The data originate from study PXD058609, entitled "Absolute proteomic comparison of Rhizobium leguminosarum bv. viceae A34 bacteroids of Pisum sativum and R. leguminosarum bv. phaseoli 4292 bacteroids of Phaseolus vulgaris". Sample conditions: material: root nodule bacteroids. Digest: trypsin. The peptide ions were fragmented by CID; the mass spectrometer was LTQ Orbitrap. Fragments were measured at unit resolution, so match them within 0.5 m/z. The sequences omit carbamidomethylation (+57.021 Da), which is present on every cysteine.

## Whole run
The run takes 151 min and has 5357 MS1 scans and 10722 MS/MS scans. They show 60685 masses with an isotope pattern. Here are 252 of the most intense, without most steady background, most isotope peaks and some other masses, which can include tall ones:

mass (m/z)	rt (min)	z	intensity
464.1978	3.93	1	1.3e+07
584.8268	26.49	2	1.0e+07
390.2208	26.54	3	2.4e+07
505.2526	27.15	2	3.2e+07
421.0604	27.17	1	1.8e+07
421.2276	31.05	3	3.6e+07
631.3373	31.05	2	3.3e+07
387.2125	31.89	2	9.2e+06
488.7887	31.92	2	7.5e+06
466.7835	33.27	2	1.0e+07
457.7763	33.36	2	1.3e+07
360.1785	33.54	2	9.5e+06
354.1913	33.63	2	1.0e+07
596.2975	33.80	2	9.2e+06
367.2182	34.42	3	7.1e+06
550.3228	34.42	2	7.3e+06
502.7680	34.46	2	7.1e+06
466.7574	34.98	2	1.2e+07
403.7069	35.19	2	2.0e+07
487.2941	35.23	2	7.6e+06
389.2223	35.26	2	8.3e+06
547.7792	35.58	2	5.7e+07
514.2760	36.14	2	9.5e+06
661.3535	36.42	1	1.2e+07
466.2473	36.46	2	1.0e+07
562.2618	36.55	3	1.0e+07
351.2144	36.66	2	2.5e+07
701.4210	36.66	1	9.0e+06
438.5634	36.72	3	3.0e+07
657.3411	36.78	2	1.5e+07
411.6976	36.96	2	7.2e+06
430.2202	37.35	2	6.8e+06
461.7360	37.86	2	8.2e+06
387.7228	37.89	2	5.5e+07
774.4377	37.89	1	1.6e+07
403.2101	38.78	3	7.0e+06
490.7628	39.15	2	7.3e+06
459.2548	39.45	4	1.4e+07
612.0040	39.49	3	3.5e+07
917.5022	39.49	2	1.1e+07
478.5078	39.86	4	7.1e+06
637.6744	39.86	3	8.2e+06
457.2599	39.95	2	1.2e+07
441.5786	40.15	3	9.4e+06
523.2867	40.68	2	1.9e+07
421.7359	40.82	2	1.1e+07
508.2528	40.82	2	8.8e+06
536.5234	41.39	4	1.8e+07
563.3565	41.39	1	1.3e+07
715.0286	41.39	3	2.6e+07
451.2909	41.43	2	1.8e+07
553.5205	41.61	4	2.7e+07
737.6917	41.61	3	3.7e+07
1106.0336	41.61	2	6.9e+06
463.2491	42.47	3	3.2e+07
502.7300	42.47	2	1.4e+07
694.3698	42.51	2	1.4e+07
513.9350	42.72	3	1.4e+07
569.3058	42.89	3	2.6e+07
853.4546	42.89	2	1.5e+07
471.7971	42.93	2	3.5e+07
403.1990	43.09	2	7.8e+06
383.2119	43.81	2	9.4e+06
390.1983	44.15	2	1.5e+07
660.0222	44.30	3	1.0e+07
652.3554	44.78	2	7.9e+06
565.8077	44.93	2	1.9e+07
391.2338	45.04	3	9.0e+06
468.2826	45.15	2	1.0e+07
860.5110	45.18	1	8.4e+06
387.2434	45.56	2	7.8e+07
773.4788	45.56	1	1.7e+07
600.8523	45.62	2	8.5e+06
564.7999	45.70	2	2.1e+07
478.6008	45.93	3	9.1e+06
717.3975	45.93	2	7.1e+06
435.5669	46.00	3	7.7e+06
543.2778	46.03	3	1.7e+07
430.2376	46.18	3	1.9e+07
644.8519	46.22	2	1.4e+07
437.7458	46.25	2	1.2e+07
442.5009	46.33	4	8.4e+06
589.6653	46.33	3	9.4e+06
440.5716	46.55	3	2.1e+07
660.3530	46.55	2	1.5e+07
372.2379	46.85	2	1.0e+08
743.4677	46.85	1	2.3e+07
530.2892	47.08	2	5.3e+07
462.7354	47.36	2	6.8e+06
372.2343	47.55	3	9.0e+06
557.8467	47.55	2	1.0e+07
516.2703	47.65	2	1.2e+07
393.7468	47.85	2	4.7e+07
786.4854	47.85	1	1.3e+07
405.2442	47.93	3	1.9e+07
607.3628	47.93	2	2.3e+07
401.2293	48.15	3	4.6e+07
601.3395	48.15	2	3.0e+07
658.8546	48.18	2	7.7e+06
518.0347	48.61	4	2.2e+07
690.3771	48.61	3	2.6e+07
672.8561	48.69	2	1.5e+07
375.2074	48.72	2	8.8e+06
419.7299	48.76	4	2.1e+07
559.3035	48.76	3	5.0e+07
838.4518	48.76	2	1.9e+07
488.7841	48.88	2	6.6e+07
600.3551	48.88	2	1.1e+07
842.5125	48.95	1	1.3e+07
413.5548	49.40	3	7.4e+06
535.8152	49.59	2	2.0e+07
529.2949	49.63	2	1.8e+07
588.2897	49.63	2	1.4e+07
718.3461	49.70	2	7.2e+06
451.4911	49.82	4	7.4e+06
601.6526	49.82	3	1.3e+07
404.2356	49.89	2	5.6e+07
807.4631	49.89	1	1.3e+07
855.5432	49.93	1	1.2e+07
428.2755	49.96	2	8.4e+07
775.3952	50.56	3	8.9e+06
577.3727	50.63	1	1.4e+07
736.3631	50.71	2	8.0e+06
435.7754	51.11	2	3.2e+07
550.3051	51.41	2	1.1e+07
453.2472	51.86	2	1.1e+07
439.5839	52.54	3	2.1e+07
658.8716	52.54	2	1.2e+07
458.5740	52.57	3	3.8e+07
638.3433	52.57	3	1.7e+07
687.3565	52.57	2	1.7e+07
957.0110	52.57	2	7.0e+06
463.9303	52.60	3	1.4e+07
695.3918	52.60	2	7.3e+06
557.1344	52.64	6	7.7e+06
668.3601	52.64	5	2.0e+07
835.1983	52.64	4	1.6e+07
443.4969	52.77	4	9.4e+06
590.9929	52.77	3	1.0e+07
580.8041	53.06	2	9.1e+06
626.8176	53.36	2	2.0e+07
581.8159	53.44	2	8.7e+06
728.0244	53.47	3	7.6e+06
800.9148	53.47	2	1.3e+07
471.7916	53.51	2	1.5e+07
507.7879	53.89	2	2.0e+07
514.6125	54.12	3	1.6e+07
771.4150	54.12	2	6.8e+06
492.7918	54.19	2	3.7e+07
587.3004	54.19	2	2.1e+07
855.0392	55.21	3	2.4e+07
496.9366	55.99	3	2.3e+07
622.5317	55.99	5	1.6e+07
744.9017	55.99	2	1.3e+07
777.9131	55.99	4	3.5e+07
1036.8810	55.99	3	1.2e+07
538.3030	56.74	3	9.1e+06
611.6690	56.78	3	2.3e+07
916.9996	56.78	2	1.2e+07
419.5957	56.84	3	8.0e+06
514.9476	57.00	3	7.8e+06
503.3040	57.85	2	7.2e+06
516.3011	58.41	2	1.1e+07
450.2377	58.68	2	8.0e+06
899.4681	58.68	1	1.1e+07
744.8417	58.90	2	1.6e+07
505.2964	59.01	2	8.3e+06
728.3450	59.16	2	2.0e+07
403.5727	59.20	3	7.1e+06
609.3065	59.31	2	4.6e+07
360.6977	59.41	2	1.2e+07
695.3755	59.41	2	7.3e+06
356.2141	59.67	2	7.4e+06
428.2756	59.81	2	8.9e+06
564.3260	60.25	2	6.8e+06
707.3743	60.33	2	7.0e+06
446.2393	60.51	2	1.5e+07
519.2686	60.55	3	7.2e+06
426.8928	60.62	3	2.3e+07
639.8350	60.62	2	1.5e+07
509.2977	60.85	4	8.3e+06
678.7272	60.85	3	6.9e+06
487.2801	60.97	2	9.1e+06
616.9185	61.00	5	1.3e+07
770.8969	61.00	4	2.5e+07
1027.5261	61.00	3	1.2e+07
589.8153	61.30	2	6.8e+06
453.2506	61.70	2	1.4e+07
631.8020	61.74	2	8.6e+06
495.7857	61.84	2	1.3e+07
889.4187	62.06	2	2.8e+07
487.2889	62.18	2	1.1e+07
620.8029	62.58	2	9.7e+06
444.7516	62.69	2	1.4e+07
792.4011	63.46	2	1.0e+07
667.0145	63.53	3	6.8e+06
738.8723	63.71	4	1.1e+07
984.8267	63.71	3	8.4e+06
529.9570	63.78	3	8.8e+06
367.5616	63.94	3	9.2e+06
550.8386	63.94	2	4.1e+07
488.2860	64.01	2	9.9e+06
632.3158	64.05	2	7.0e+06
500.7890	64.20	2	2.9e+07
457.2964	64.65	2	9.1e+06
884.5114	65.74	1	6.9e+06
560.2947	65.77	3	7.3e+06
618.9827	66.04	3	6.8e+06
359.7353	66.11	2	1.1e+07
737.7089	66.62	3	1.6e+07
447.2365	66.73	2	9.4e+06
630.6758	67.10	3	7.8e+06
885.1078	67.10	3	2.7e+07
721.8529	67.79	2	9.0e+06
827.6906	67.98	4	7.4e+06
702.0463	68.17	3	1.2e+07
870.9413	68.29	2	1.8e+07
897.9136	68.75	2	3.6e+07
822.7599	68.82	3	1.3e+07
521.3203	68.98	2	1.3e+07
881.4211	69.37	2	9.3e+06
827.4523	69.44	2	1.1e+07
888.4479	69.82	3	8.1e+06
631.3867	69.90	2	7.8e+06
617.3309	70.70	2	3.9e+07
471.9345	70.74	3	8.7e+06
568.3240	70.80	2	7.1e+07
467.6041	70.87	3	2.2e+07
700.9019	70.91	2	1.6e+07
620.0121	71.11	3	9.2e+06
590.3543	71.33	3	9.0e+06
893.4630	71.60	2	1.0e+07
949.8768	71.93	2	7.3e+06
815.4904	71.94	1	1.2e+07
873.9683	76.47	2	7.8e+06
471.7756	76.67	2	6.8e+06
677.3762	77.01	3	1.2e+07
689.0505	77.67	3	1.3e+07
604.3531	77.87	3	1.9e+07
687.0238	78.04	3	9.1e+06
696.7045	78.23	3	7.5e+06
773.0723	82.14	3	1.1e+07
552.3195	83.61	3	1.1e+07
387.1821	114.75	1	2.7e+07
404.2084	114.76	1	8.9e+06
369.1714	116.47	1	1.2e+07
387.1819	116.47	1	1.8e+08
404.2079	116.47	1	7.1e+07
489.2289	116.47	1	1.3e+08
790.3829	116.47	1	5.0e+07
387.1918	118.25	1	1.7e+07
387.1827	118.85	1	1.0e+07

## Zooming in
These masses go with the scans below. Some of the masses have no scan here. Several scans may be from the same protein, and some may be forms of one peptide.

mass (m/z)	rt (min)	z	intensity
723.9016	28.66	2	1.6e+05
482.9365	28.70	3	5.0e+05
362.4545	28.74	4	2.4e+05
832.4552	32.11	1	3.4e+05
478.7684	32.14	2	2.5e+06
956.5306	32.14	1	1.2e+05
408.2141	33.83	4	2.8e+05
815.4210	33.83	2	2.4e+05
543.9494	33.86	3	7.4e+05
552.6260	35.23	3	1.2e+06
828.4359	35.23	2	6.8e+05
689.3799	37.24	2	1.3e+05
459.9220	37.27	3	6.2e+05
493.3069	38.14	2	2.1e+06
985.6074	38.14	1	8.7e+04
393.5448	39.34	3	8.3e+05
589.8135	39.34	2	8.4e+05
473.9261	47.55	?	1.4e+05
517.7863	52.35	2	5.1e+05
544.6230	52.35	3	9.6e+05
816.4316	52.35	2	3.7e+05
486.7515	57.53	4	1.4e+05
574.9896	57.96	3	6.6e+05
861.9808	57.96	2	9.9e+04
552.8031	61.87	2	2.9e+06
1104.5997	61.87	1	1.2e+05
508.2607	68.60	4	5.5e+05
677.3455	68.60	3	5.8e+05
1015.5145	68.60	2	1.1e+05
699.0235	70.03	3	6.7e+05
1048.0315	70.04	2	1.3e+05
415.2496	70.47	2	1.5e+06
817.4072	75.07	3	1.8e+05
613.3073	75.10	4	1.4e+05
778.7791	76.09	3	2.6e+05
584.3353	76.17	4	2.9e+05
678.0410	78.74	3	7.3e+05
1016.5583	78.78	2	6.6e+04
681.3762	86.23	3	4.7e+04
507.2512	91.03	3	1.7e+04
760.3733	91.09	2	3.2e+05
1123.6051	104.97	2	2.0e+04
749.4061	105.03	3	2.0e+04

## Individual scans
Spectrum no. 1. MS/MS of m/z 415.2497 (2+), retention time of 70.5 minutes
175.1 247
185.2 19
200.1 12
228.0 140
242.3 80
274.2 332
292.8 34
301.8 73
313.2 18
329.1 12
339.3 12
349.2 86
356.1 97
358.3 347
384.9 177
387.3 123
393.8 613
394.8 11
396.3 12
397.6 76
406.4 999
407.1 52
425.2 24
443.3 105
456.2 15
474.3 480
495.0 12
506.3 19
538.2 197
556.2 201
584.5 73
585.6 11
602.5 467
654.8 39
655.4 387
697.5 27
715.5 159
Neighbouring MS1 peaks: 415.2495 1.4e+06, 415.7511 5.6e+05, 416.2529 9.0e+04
Candidate sequences:
#1 GVAQSIVR: 50%
#2 NLQSVLR: 35%
More than one peptide fits the precursor and some of the fragments.
Marked peaks for the leading candidate: 175.1 y1; 228.0 b3; 274.2 y2; 292.8 y5-H2O^2; 301.8 y5^2; 356.1 b4; 387.3 y3; 406.4 parent-H2O^2; 425.2 b5-H2O; 443.3 b5; 474.3 y4; 538.2 b6-H2O; 556.2 b6; 584.5 y5-H2O; 585.6 y5-H2O iso1; 602.5 y5; 655.4 b7

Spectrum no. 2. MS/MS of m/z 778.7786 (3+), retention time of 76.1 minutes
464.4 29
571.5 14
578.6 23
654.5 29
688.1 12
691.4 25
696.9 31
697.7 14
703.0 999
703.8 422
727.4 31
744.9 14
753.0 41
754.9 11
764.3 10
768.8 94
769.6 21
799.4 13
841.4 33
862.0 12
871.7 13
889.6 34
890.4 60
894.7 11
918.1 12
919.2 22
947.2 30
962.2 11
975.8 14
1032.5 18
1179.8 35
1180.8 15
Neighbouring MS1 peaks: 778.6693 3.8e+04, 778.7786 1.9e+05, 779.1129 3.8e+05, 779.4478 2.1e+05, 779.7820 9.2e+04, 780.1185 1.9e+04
Candidate sequences:
#1 IDGRDLETVRPIVSEVGLLPR: 90%
Marked peaks: 578.6 b10^2; 654.5 y6; 703.0 y19^3; 768.8 y14^2; 889.6 y16^2; 919.2 b17^2; 947.2 y17^2; 1179.8 y11; 1180.8 y11 iso1

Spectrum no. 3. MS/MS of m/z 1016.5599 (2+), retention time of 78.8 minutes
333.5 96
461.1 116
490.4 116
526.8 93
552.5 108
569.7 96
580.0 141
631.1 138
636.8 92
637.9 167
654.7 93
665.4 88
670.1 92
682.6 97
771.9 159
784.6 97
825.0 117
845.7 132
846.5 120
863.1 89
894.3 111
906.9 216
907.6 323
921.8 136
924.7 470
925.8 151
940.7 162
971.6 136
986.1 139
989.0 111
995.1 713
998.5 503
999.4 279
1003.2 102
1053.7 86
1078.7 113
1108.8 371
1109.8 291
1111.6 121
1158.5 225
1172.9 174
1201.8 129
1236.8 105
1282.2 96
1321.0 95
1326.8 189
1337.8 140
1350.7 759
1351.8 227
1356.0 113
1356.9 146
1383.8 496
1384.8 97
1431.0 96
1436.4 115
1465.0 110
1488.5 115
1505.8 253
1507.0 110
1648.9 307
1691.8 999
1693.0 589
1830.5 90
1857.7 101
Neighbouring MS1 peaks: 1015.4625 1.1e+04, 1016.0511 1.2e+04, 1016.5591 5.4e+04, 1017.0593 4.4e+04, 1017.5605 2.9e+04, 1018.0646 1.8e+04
Candidate sequences:
#1 AIRPMLPTVEQFPYTLR: 99%
Marked peaks: 490.4 b9^2; 552.5 y4 or b5-NH3; 665.4 b6-NH3; 682.6 b6; 846.5 y14^2; 907.6 y7-NH3; 924.7 y7 or y15^2; 1053.7 y8; 1108.8 b10; 1109.8 b10 iso1; 1236.8 b11; 1350.7 y11; 1351.8 y11 iso1; 1383.8 b12; 1384.8 b12 iso1; 1691.8 y14; 1693.0 y14 iso1

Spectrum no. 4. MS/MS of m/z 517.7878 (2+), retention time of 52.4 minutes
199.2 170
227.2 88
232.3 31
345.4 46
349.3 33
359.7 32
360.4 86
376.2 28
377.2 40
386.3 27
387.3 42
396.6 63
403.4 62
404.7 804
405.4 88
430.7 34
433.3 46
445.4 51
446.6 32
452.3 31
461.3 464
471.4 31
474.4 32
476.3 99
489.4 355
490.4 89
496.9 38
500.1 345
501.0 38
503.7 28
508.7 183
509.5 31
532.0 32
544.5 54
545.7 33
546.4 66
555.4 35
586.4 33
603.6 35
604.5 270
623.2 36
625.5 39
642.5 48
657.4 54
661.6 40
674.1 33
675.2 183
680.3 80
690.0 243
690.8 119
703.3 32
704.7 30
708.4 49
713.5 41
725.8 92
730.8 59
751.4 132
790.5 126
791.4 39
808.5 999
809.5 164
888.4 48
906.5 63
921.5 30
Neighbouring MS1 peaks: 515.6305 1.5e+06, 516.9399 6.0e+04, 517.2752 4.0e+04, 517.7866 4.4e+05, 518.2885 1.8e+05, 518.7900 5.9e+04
Candidate sequences:
#1 LLGFDERGK: 99%
Marked peaks: 199.2 a2; 227.2 b2; 360.4 y3; 404.7 y7^2; 461.3 y8^2; 471.4 y4-H2O; 489.4 y4; 490.4 y4 iso1; 508.7 parent-H2O^2; 546.4 b5; 586.4 y5-H2O; 604.5 y5; 657.4 b6-H2O; 675.2 b6; 751.4 y6; 790.5 y7-H2O; 808.5 y7; 809.5 y7 iso1; 888.4 b8; 921.5 y8

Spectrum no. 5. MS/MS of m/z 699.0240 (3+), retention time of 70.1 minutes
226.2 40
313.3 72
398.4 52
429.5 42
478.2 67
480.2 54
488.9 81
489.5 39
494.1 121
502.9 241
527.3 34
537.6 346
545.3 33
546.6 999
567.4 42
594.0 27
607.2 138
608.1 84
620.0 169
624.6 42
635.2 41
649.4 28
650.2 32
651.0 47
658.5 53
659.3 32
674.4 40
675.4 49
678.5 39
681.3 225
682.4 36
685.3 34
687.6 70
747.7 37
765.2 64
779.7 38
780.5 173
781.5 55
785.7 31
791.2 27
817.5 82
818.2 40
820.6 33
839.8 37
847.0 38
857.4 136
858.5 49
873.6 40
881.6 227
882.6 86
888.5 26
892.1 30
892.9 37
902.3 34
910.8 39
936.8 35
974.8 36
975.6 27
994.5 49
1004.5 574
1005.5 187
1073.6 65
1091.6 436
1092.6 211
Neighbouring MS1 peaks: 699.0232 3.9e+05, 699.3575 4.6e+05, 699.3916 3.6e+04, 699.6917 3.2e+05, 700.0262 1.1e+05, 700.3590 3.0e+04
Candidate sequences:
#1 SPKPGQDFFPLTVNYQEK: 99%
Marked peaks: 313.3 b3; 494.1 b9-H2O^2 or b9-NH3^2; 502.9 b9^2; 546.6 y9^2; 620.0 y10^2; 658.5 b12^2; 681.3 y5; 780.5 y6; 781.5 y6 iso1; 857.4 b8; 858.5 b8 iso1; 881.6 y7; 882.6 y7 iso1; 892.1 y15^2; 994.5 y8; 1004.5 b9 or y17^2; 1091.6 y9; 1092.6 y9 iso1

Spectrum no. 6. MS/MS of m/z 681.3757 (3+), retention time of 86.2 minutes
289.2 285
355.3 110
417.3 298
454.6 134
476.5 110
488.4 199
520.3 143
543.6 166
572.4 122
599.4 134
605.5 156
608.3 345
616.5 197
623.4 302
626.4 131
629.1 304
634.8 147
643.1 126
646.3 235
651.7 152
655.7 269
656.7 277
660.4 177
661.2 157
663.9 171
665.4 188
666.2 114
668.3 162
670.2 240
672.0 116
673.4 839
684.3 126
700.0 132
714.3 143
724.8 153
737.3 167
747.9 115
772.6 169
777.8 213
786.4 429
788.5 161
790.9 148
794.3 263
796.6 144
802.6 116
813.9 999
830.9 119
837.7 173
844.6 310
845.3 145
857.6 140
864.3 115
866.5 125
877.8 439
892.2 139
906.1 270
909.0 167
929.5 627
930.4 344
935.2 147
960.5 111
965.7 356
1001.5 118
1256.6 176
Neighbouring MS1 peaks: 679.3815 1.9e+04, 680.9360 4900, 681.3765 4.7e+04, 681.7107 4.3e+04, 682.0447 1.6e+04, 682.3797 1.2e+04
Candidate sequences:
#1 IAGITEEIMKVALGQAQGGR: 99%
Marked peaks: 289.2 y3; 355.3 b4; 417.3 y4; 488.4 y5; 608.3 y12^2; 616.5 y6; 629.1 b12^2; 673.4 y7; 714.3 b7 or b14^2; 777.8 b15^2; 786.4 y8; 794.3 y15^2; 813.9 b16^2; 844.6 y16^2; 857.6 y9; 877.8 b17^2; 906.1 b18^2; 929.5 y18^2; 1256.6 b12

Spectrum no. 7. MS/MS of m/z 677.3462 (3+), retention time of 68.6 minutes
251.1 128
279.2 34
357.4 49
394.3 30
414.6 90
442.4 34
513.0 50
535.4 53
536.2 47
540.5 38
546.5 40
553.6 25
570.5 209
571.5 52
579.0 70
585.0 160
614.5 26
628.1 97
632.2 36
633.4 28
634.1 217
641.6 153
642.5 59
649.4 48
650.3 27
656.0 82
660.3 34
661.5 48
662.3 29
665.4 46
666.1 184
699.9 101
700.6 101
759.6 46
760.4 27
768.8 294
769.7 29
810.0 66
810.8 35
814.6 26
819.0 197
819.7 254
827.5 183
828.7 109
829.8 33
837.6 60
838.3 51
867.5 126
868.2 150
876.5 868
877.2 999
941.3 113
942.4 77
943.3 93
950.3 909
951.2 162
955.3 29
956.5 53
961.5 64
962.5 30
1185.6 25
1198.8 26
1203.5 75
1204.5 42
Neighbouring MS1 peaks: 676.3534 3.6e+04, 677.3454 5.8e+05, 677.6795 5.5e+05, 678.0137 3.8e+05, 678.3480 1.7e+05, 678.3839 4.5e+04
Candidate sequences:
#1 MFDTHTVEIEWAGRPLK: 99%
Marked peaks: 251.1 a2; 279.2 b2; 357.4 y3; 394.3 b3; 414.6 y7^2; 535.4 y9^2; 570.5 y5; 571.5 y5 iso1; 585.0 y15^3; 632.2 b5; 634.1 y16^3; 641.6 y6; 642.5 y6 iso1; 649.4 y11^2; 699.9 y12^2; 768.8 y13^2; 819.0 y14^2; 827.5 y7; 828.7 y7 iso1; 837.6 b14^2; 867.5 y15-H2O^2; 876.5 y15^2; 941.3 y16-H2O^2; 950.3 y16^2; 956.5 y8; 961.5 b8; 962.5 b8 iso1; 1185.6 b10-H2O; 1198.8 y10; 1203.5 b10; 1204.5 b10 iso1

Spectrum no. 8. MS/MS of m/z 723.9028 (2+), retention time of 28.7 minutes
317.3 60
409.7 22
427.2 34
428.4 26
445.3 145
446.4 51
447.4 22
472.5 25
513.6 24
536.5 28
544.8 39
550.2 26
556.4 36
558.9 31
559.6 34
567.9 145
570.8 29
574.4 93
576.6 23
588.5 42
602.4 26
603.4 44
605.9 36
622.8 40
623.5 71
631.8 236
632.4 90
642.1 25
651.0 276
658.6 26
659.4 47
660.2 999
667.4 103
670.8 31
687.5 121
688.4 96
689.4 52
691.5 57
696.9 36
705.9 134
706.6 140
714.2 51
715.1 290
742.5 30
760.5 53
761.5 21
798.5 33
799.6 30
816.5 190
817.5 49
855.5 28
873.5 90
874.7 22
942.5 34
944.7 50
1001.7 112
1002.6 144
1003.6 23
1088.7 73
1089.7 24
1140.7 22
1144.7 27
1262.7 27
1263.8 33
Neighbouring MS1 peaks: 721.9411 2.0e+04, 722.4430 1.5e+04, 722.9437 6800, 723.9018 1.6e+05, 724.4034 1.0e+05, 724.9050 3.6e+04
Candidate sequences:
#1 IASSSGKEIEAARK: 99%
Marked peaks: 445.3 y4; 544.8 y10^2; 556.4 y5-H2O; 574.4 y5; 588.5 y11^2; 603.4 a7; 631.8 y12^2; 651.0 b13^2; 667.4 y13^2; 687.5 y6; 715.1 parent-H2O^2; 742.5 b8-H2O; 760.5 b8; 761.5 b8 iso1; 798.5 y7-H2O; 816.5 y7; 817.5 y7 iso1; 855.5 b9-H2O; 873.5 b9; 874.7 b9 iso1; 944.7 y8; 1001.7 y9; 1002.6 b10; 1003.6 b10 iso1; 1088.7 y10; 1089.7 y10 iso1; 1144.7 b12; 1262.7 y12

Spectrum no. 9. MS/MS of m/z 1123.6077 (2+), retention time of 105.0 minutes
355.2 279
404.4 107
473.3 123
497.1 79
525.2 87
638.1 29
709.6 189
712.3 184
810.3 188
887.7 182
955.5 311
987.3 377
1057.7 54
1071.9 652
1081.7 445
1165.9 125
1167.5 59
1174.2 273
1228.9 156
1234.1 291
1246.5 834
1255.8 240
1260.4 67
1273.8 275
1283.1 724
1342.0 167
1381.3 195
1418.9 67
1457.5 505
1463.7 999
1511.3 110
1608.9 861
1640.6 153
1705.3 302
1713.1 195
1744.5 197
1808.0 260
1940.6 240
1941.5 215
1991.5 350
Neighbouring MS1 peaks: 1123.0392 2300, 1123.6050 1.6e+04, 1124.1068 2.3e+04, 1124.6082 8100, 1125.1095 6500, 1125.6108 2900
Candidate sequences:
#1 (pyro)-QADGAVLATYGETVVLATVVSAK: 90%
Marked peaks: 355.2 b4; 404.4 y4; 497.1 a6; 525.2 b6; 709.6 b8; 810.3 b9; 887.7 y9; 955.5 b10-H2O; 1255.8 y13-H2O; 1260.4 b13; 1273.8 y13; 1418.9 y14-H2O; 1608.9 y16

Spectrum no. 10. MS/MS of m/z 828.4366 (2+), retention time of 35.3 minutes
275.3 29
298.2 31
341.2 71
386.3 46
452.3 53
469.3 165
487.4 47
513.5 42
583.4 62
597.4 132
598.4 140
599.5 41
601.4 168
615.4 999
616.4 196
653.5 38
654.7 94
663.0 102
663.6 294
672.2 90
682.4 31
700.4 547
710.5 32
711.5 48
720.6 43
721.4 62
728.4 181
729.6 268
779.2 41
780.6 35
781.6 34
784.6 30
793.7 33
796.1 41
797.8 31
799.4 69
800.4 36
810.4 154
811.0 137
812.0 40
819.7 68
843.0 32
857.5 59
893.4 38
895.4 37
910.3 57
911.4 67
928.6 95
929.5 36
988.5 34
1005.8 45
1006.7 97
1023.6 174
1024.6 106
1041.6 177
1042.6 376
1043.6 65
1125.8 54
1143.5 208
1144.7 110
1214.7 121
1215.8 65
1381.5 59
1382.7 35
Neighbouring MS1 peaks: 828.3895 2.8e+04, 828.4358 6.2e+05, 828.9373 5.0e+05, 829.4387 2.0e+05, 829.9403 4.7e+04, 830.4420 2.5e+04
Candidate sequences:
#1 VVDQATGQEIPNEKK: 99%
Marked peaks: 275.3 y2; 386.3 y3-H2O; 597.4 y5-H2O or b6-NH3; 598.4 y5-NH3; 599.5 y5-NH3 iso1; 615.4 y5; 616.4 y5 iso1; 653.5 b7-H2O; 663.0 y12-H2O^2; 672.2 y12^2; 710.5 y6-H2O; 711.5 y6-NH3; 728.4 y6; 729.6 y13^2; 799.4 b8; 800.4 b8 iso1; 857.5 y7; 911.4 b9-NH3; 928.6 b9; 929.5 b9 iso1; 1023.6 b10-H2O; 1041.6 b10; 1042.6 y9; 1043.6 y9 iso1; 1143.5 y10; 1144.7 y10 iso1; 1214.7 y11; 1215.8 y11 iso1

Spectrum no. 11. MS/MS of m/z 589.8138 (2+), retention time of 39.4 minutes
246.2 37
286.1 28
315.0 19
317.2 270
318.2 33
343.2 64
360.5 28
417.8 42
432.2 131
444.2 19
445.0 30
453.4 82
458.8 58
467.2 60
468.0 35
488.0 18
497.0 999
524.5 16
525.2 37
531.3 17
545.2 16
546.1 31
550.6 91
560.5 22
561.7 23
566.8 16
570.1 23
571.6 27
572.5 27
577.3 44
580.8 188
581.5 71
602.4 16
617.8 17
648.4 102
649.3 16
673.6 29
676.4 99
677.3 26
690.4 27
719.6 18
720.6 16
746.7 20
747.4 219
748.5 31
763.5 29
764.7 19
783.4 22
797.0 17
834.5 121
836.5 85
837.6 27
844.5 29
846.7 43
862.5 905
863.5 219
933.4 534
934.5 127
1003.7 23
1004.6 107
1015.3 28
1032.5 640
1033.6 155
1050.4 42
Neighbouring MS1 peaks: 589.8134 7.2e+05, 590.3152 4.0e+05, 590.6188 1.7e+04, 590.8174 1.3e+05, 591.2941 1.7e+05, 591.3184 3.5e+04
Candidate sequences:
#1 ADRYAAVDAVK: 99%
Marked peaks: 246.2 y2; 317.2 y3; 343.2 b3; 432.2 y4; 497.0 y9^2; 577.3 b5; 580.8 parent-H2O^2; 648.4 b6; 649.3 b6 iso1; 747.4 b7; 748.5 b7 iso1; 834.5 a8; 836.5 y8; 837.6 y8 iso1; 844.5 b8-H2O; 862.5 b8; 863.5 b8 iso1; 933.4 b9; 934.5 b9 iso1; 1032.5 b10; 1033.6 b10 iso1

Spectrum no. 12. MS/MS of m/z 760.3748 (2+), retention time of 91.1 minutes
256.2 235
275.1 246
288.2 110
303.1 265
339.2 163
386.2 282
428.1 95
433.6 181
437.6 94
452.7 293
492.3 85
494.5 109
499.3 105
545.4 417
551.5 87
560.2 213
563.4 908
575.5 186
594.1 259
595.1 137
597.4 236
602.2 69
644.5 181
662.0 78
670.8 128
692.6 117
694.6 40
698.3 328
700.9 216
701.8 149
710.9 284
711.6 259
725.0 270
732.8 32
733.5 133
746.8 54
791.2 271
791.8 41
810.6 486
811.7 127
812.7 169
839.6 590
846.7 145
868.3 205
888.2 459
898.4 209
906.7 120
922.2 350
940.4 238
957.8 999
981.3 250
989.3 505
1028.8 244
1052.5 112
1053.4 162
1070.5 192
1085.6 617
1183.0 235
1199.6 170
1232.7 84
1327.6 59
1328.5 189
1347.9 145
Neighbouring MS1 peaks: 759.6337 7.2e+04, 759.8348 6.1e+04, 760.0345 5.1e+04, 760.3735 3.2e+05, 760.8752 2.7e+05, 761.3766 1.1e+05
Candidate sequences:
#1 TADFGAFVNFFGAR: 99%
Marked peaks: 288.2 b3; 303.1 y3; 492.3 b5; 545.4 b6-H2O; 563.4 b6; 597.4 y5; 694.6 y6-NH3; 711.6 y6; 810.6 y7; 811.7 y7 iso1; 957.8 y8; 1028.8 y9; 1052.5 b10-H2O; 1070.5 b10; 1085.6 y10; 1199.6 b11-H2O; 1232.7 y11; 1327.6 b13-H2O; 1347.9 y12

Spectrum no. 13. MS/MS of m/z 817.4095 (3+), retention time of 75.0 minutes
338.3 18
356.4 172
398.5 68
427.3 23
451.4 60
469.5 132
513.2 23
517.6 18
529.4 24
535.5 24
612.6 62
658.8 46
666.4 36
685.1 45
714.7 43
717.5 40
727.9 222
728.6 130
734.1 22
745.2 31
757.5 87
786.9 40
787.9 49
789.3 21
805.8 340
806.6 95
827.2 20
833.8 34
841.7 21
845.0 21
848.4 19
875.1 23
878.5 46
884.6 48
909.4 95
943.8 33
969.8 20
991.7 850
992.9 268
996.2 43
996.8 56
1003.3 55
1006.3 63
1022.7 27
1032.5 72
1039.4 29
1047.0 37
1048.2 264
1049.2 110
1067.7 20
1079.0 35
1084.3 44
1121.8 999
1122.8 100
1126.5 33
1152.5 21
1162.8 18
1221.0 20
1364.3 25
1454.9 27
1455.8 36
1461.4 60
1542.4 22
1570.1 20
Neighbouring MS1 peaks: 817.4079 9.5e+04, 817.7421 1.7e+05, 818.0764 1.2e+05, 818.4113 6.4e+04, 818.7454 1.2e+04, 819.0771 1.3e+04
Candidate sequences:
#1 AHFLPEEGDARYTAEEVGAIFK: 99%
Marked peaks: 356.4 b3; 451.4 b4-H2O; 469.5 b4; 517.6 y5-H2O; 535.5 y5; 612.6 b11^2; 727.9 y13^2; 878.5 y16^2; 909.4 b16^2; 991.7 y18^2; 1022.7 b19^2; 1048.2 y19^2; 1067.7 b10; 1121.8 y20^2; 1454.9 y13; 1570.1 y14

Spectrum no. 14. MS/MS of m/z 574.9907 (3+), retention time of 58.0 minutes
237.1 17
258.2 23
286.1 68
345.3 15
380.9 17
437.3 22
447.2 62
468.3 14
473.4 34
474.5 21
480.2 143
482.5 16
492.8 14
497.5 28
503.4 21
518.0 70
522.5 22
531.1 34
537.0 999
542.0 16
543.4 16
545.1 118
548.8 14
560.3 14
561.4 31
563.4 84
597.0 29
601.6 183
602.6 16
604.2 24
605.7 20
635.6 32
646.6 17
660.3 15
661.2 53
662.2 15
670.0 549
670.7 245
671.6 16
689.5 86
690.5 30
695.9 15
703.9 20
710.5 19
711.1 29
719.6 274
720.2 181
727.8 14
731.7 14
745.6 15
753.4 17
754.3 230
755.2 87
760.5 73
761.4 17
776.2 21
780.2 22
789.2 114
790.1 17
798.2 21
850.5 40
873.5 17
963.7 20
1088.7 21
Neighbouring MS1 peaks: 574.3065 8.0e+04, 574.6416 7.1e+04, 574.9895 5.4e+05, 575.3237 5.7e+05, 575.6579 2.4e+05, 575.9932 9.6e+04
Candidate sequences:
#1 DGLVHISQLASERVAK: 99%
Marked peaks: 258.2 a3; 286.1 b3; 437.3 y8^2; 473.4 y4; 480.2 y13^3; 537.0 y15^3; 545.1 y10^2; 561.4 b11^2; 601.6 y11^2; 670.0 y12^2; 689.5 y6; 690.5 y6 iso1; 719.6 y13^2; 760.5 y7; 761.4 y7 iso1; 776.2 y14^2; 789.2 b15^2; 850.5 b8; 873.5 y8; 963.7 b9; 1088.7 y10

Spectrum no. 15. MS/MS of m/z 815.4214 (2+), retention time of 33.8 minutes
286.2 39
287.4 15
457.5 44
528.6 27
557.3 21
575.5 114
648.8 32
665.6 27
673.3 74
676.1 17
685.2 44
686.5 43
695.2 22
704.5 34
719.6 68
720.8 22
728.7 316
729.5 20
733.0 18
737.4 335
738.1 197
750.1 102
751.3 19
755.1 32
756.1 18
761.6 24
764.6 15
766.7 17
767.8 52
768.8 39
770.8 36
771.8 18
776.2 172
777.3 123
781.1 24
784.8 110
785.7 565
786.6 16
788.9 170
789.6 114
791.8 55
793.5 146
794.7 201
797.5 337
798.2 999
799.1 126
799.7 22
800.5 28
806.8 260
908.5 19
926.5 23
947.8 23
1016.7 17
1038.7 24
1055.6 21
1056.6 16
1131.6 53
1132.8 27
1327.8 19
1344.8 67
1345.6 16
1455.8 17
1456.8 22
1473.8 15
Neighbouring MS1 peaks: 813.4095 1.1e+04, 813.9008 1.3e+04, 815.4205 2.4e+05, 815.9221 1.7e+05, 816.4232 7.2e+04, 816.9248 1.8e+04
Candidate sequences:
#1 REGRPSENETLVSR: 99%
Marked peaks: 286.2 b2; 457.5 y4-NH3; 575.5 y5; 665.6 b6-H2O; 686.5 y6-H2O; 704.5 y6; 728.7 b13^2 or y13-H2O^2; 737.4 y13^2; 794.7 b7-H2O; 800.5 y7-H2O; 806.8 parent-H2O^2; 908.5 b8-H2O; 926.5 b8; 1038.7 b9-NH3; 1055.6 b9; 1056.6 b9 iso1; 1131.6 y10; 1132.8 y10 iso1; 1344.8 y12; 1345.6 y12 iso1; 1456.8 y13-NH3

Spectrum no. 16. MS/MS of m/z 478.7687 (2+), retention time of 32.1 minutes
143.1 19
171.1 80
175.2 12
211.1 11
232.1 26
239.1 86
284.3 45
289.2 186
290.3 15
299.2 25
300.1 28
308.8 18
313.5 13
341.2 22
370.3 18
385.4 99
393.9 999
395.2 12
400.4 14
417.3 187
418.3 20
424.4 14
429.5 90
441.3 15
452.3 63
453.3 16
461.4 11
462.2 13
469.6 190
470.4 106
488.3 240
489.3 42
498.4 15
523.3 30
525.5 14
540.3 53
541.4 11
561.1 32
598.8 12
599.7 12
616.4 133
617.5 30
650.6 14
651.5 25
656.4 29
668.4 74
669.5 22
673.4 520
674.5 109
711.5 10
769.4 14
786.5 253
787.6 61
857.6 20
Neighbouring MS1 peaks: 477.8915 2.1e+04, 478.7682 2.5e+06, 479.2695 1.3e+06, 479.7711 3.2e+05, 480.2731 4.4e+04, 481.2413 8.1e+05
Against scan 6, the neutral mass is about 1085.58 Da lighter. Shared peaks include scan 6's y3, y4, y5, y6, y7, y8 and y9. Shifted by that mass: scan 6's b12 to 171.1 (b2 here).
Candidate sequences:
#1 VALGQAQGGR: 99%
Marked peaks: 171.1 b2; 175.2 y1; 232.1 y2; 284.3 b3; 289.2 y3; 341.2 b4; 393.9 y8^2; 417.3 y4; 418.3 y4 iso1; 429.5 y9^2; 452.3 b5-NH3; 453.3 b5-NH3 iso1; 469.6 parent-H2O^2; 488.3 y5; 489.3 y5 iso1; 523.3 b6-NH3; 540.3 b6; 541.4 b6 iso1; 616.4 y6; 617.5 y6 iso1; 651.5 b7-NH3; 656.4 y7-NH3; 668.4 b7; 669.5 b7 iso1; 673.4 y7; 674.5 y7 iso1; 786.5 y8; 787.6 y8 iso1; 857.6 y9

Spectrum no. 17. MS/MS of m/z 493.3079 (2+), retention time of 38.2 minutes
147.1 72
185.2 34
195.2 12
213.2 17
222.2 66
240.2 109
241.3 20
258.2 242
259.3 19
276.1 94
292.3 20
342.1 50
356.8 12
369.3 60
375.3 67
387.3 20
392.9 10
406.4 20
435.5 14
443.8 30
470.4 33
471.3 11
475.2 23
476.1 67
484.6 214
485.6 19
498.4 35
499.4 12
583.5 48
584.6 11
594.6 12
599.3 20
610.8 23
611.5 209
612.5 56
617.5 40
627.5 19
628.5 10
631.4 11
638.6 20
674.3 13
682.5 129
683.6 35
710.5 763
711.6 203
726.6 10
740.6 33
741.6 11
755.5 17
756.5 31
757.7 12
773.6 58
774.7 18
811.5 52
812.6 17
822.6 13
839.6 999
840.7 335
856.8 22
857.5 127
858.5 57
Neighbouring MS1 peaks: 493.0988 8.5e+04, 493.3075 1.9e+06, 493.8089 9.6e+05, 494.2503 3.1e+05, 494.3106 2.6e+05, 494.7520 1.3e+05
Candidate sequences:
#1 VIREIVEK: 99%
Marked peaks: 147.1 y1; 185.2 a2; 258.2 y2-H2O; 276.1 y2; 369.3 b3; 375.3 y3; 387.3 y6^2; 443.8 y7^2; 484.6 parent-H2O^2; 498.4 b4; 499.4 b4 iso1; 583.5 a5; 611.5 b5; 612.5 b5 iso1; 617.5 y5; 682.5 a6; 710.5 b6; 711.6 b6 iso1; 756.5 y6-NH3; 757.7 y6-NH3 iso1; 773.6 y6; 774.7 y6 iso1; 839.6 b7; 840.7 b7 iso1

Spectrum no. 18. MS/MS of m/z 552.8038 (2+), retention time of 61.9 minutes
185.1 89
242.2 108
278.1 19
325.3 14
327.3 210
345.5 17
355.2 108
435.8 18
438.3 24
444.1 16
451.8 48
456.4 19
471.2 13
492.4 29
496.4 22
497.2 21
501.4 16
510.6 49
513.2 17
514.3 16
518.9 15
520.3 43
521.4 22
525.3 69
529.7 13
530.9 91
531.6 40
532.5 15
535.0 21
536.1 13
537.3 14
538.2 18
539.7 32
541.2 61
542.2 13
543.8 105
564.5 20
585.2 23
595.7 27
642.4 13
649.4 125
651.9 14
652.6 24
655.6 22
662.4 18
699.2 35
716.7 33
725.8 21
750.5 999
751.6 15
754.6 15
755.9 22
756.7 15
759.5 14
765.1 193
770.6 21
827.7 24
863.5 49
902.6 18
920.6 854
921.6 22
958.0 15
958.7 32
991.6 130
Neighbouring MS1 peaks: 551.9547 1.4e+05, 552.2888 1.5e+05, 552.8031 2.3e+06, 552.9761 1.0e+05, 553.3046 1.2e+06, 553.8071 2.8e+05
Candidate sequences:
#1 IAGITEEIMK: 99%
Marked peaks: 185.1 b2; 242.2 b3; 327.3 a4; 355.2 b4; 438.3 b5-H2O; 451.8 y8-H2O^2; 496.4 y9^2; 520.3 y4; 543.8 parent-H2O^2; 649.4 y5; 750.5 y6; 751.6 y6 iso1; 863.5 y7; 920.6 y8; 921.6 y8 iso1; 958.7 b9; 991.6 y9

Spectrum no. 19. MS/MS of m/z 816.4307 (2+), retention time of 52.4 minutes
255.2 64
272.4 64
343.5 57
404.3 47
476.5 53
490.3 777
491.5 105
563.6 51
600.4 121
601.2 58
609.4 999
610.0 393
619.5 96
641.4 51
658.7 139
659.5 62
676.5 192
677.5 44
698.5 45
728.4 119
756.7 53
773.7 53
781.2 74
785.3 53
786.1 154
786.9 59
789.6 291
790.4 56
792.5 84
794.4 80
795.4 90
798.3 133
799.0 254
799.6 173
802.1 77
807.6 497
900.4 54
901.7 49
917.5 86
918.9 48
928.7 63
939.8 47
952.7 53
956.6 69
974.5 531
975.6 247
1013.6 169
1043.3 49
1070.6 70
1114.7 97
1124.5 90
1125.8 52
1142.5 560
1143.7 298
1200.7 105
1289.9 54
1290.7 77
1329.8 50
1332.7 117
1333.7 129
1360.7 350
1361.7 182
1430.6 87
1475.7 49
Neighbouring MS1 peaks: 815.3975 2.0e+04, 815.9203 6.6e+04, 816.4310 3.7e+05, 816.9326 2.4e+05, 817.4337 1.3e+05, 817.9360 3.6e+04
Candidate sequences:
#1 AITESRGQLGEFAPR: 99%
Marked peaks: 255.2 y2-NH3; 272.4 y2; 343.5 y3; 490.3 y4; 491.5 y4 iso1; 600.4 y11-H2O^2; 609.4 y11^2; 619.5 y5; 641.4 b6-NH3; 676.5 y6; 677.5 y6 iso1; 698.5 b7-NH3; 781.2 y14^2; 789.6 y7; 790.4 y7 iso1; 807.6 parent-H2O^2; 900.4 y8-NH3; 917.5 y8; 974.5 y9; 975.6 y9 iso1; 1013.6 b10; 1114.7 a11; 1124.5 b11-H2O; 1125.8 b11-NH3; 1142.5 b11; 1143.7 b11 iso1; 1200.7 y11-NH3; 1289.9 b12; 1329.8 y12-NH3; 1332.7 a13; 1360.7 b13; 1361.7 b13 iso1; 1430.6 y13-NH3

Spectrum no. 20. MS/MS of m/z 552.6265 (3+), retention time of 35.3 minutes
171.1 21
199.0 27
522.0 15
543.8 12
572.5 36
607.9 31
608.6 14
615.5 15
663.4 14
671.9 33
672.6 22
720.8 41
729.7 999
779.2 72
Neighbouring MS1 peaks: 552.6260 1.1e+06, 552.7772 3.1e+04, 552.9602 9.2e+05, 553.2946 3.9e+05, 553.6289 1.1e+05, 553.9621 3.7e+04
Candidate sequences:
#1 VVDQATGQEIPNEKK: 99%
Marked peaks: 171.1 a2; 199.0 b2; 572.5 y10^2; 607.9 y11^2; 671.9 y12^2; 729.7 y13^2; 779.2 y14^2

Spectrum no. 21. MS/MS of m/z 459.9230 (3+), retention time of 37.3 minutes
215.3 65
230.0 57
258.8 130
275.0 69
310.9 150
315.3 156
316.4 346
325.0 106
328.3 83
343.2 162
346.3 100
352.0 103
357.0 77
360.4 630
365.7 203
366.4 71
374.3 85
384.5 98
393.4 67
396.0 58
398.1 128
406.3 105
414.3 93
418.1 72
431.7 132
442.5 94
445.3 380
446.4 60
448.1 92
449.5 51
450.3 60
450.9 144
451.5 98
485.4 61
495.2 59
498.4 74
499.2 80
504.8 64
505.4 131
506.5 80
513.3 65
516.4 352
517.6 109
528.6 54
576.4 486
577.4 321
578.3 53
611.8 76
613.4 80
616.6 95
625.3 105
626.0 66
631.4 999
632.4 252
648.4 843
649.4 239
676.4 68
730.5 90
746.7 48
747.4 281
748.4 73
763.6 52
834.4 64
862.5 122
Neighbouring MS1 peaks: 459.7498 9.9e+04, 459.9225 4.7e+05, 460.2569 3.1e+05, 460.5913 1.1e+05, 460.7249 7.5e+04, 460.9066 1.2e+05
Relative to scan 11, the neutral mass is about 199.13 Da heavier. The peaks in common include that scan's b3, b6, b7 and b8. Moved by the same mass: that scan's y2 to 445.3 (y4 here), y3 to 516.4 (y5 here), y4 to 631.4 (y6 here).
Candidate sequences:
#1 ADRYAAVDAVKAK: 99%
Marked peaks: 258.8 y5^2; 315.3 a3; 316.4 y6^2; 325.0 b6^2; 328.3 y3-H2O; 343.2 b3; 346.3 y3; 374.3 b7^2; 398.1 y11^3; 431.7 b8^2; 445.3 y4; 446.4 y4 iso1; 498.4 y5-H2O; 516.4 y5; 517.6 y5 iso1; 613.4 y6-H2O; 616.6 b12^2; 631.4 y6; 632.4 y6 iso1; 648.4 b6; 649.4 b6 iso1; 730.5 y7; 747.4 b7; 748.4 b7 iso1; 862.5 b8

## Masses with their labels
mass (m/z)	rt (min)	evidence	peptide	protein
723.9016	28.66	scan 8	IASSSGKEIEAARK	pnp
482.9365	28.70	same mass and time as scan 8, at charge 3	IASSSGKEIEAARK	pnp
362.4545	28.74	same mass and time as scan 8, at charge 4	IASSSGKEIEAARK	pnp
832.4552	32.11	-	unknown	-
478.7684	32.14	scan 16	VALGQAQGGR	pnp
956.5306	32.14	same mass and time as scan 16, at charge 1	VALGQAQGGR	pnp
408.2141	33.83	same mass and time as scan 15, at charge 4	REGRPSENETLVSR	pnp
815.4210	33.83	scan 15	REGRPSENETLVSR	pnp
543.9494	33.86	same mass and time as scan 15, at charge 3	REGRPSENETLVSR	pnp
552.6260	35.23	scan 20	VVDQATGQEIPNEKK	pnp
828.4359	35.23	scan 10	VVDQATGQEIPNEKK	pnp
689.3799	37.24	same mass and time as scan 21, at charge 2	ADRYAAVDAVKAK	pnp
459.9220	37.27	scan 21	ADRYAAVDAVKAK	pnp
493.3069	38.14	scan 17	VIREIVEK	pnp
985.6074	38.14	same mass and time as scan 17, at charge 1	VIREIVEK	pnp
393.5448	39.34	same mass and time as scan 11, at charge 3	ADRYAAVDAVK	pnp
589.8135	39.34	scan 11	ADRYAAVDAVK	pnp
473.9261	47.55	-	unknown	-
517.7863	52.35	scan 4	LLGFDERGK	pnp
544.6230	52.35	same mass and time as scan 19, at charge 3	AITESRGQLGEFAPR	pnp
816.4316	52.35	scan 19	AITESRGQLGEFAPR	pnp
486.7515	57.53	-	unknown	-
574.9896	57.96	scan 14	DGLVHISQLASERVAK	pnp
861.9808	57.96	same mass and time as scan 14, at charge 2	DGLVHISQLASERVAK	pnp
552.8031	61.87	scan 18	IAGITEEIMK	pnp
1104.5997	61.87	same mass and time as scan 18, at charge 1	IAGITEEIMK	pnp
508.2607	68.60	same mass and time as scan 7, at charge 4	MFDTHTVEIEWAGRPLK	pnp
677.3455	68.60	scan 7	MFDTHTVEIEWAGRPLK	pnp
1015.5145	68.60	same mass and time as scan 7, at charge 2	MFDTHTVEIEWAGRPLK	pnp
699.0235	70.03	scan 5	SPKPGQDFFPLTVNYQEK	pnp
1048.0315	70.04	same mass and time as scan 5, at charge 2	SPKPGQDFFPLTVNYQEK	pnp
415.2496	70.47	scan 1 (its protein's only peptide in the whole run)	GVAQSIVR (only a guess)	E3 ubiquitin-protein ligase RMA (A0A9D5B819), if the peptide is right (rests on one peptide)
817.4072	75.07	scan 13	AHFLPEEGDARYTAEEVGAIFK	pnp
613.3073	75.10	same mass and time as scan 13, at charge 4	AHFLPEEGDARYTAEEVGAIFK	pnp
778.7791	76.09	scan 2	IDGRDLETVRPIVSEVGLLPR	pnp
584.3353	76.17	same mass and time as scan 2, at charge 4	IDGRDLETVRPIVSEVGLLPR	pnp
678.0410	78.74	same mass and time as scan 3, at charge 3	AIRPMLPTVEQFPYTLR	pnp
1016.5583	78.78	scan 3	AIRPMLPTVEQFPYTLR	pnp
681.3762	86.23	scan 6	IAGITEEIMKVALGQAQGGR	pnp
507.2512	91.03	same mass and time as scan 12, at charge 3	TADFGAFVNFFGAR	pnp
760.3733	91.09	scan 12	TADFGAFVNFFGAR	pnp
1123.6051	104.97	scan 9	(pyro)-QADGAVLATYGETVVLATVVSAK	pnp
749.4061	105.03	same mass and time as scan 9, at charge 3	(pyro)-QADGAVLATYGETVVLATVVSAK	pnp

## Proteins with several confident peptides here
- Scans 2, 3, 4, 5, 6, 7, 8, 9, 10, 11, 12, 13, 14, 15, 16, 17, 18, 19, 20 and 21: 19 peptides of Polyribonucleotide nucleotidyltransferase (pnp, A0A444ILI6). These scans cover residues 1-17, 26-66, 80-93, 263-275, 278-299, 317-337, 411-427, 512-531, 541-555, 576-583, 598-611, 633-662, 677-685 and 692-706 of its 712 residues.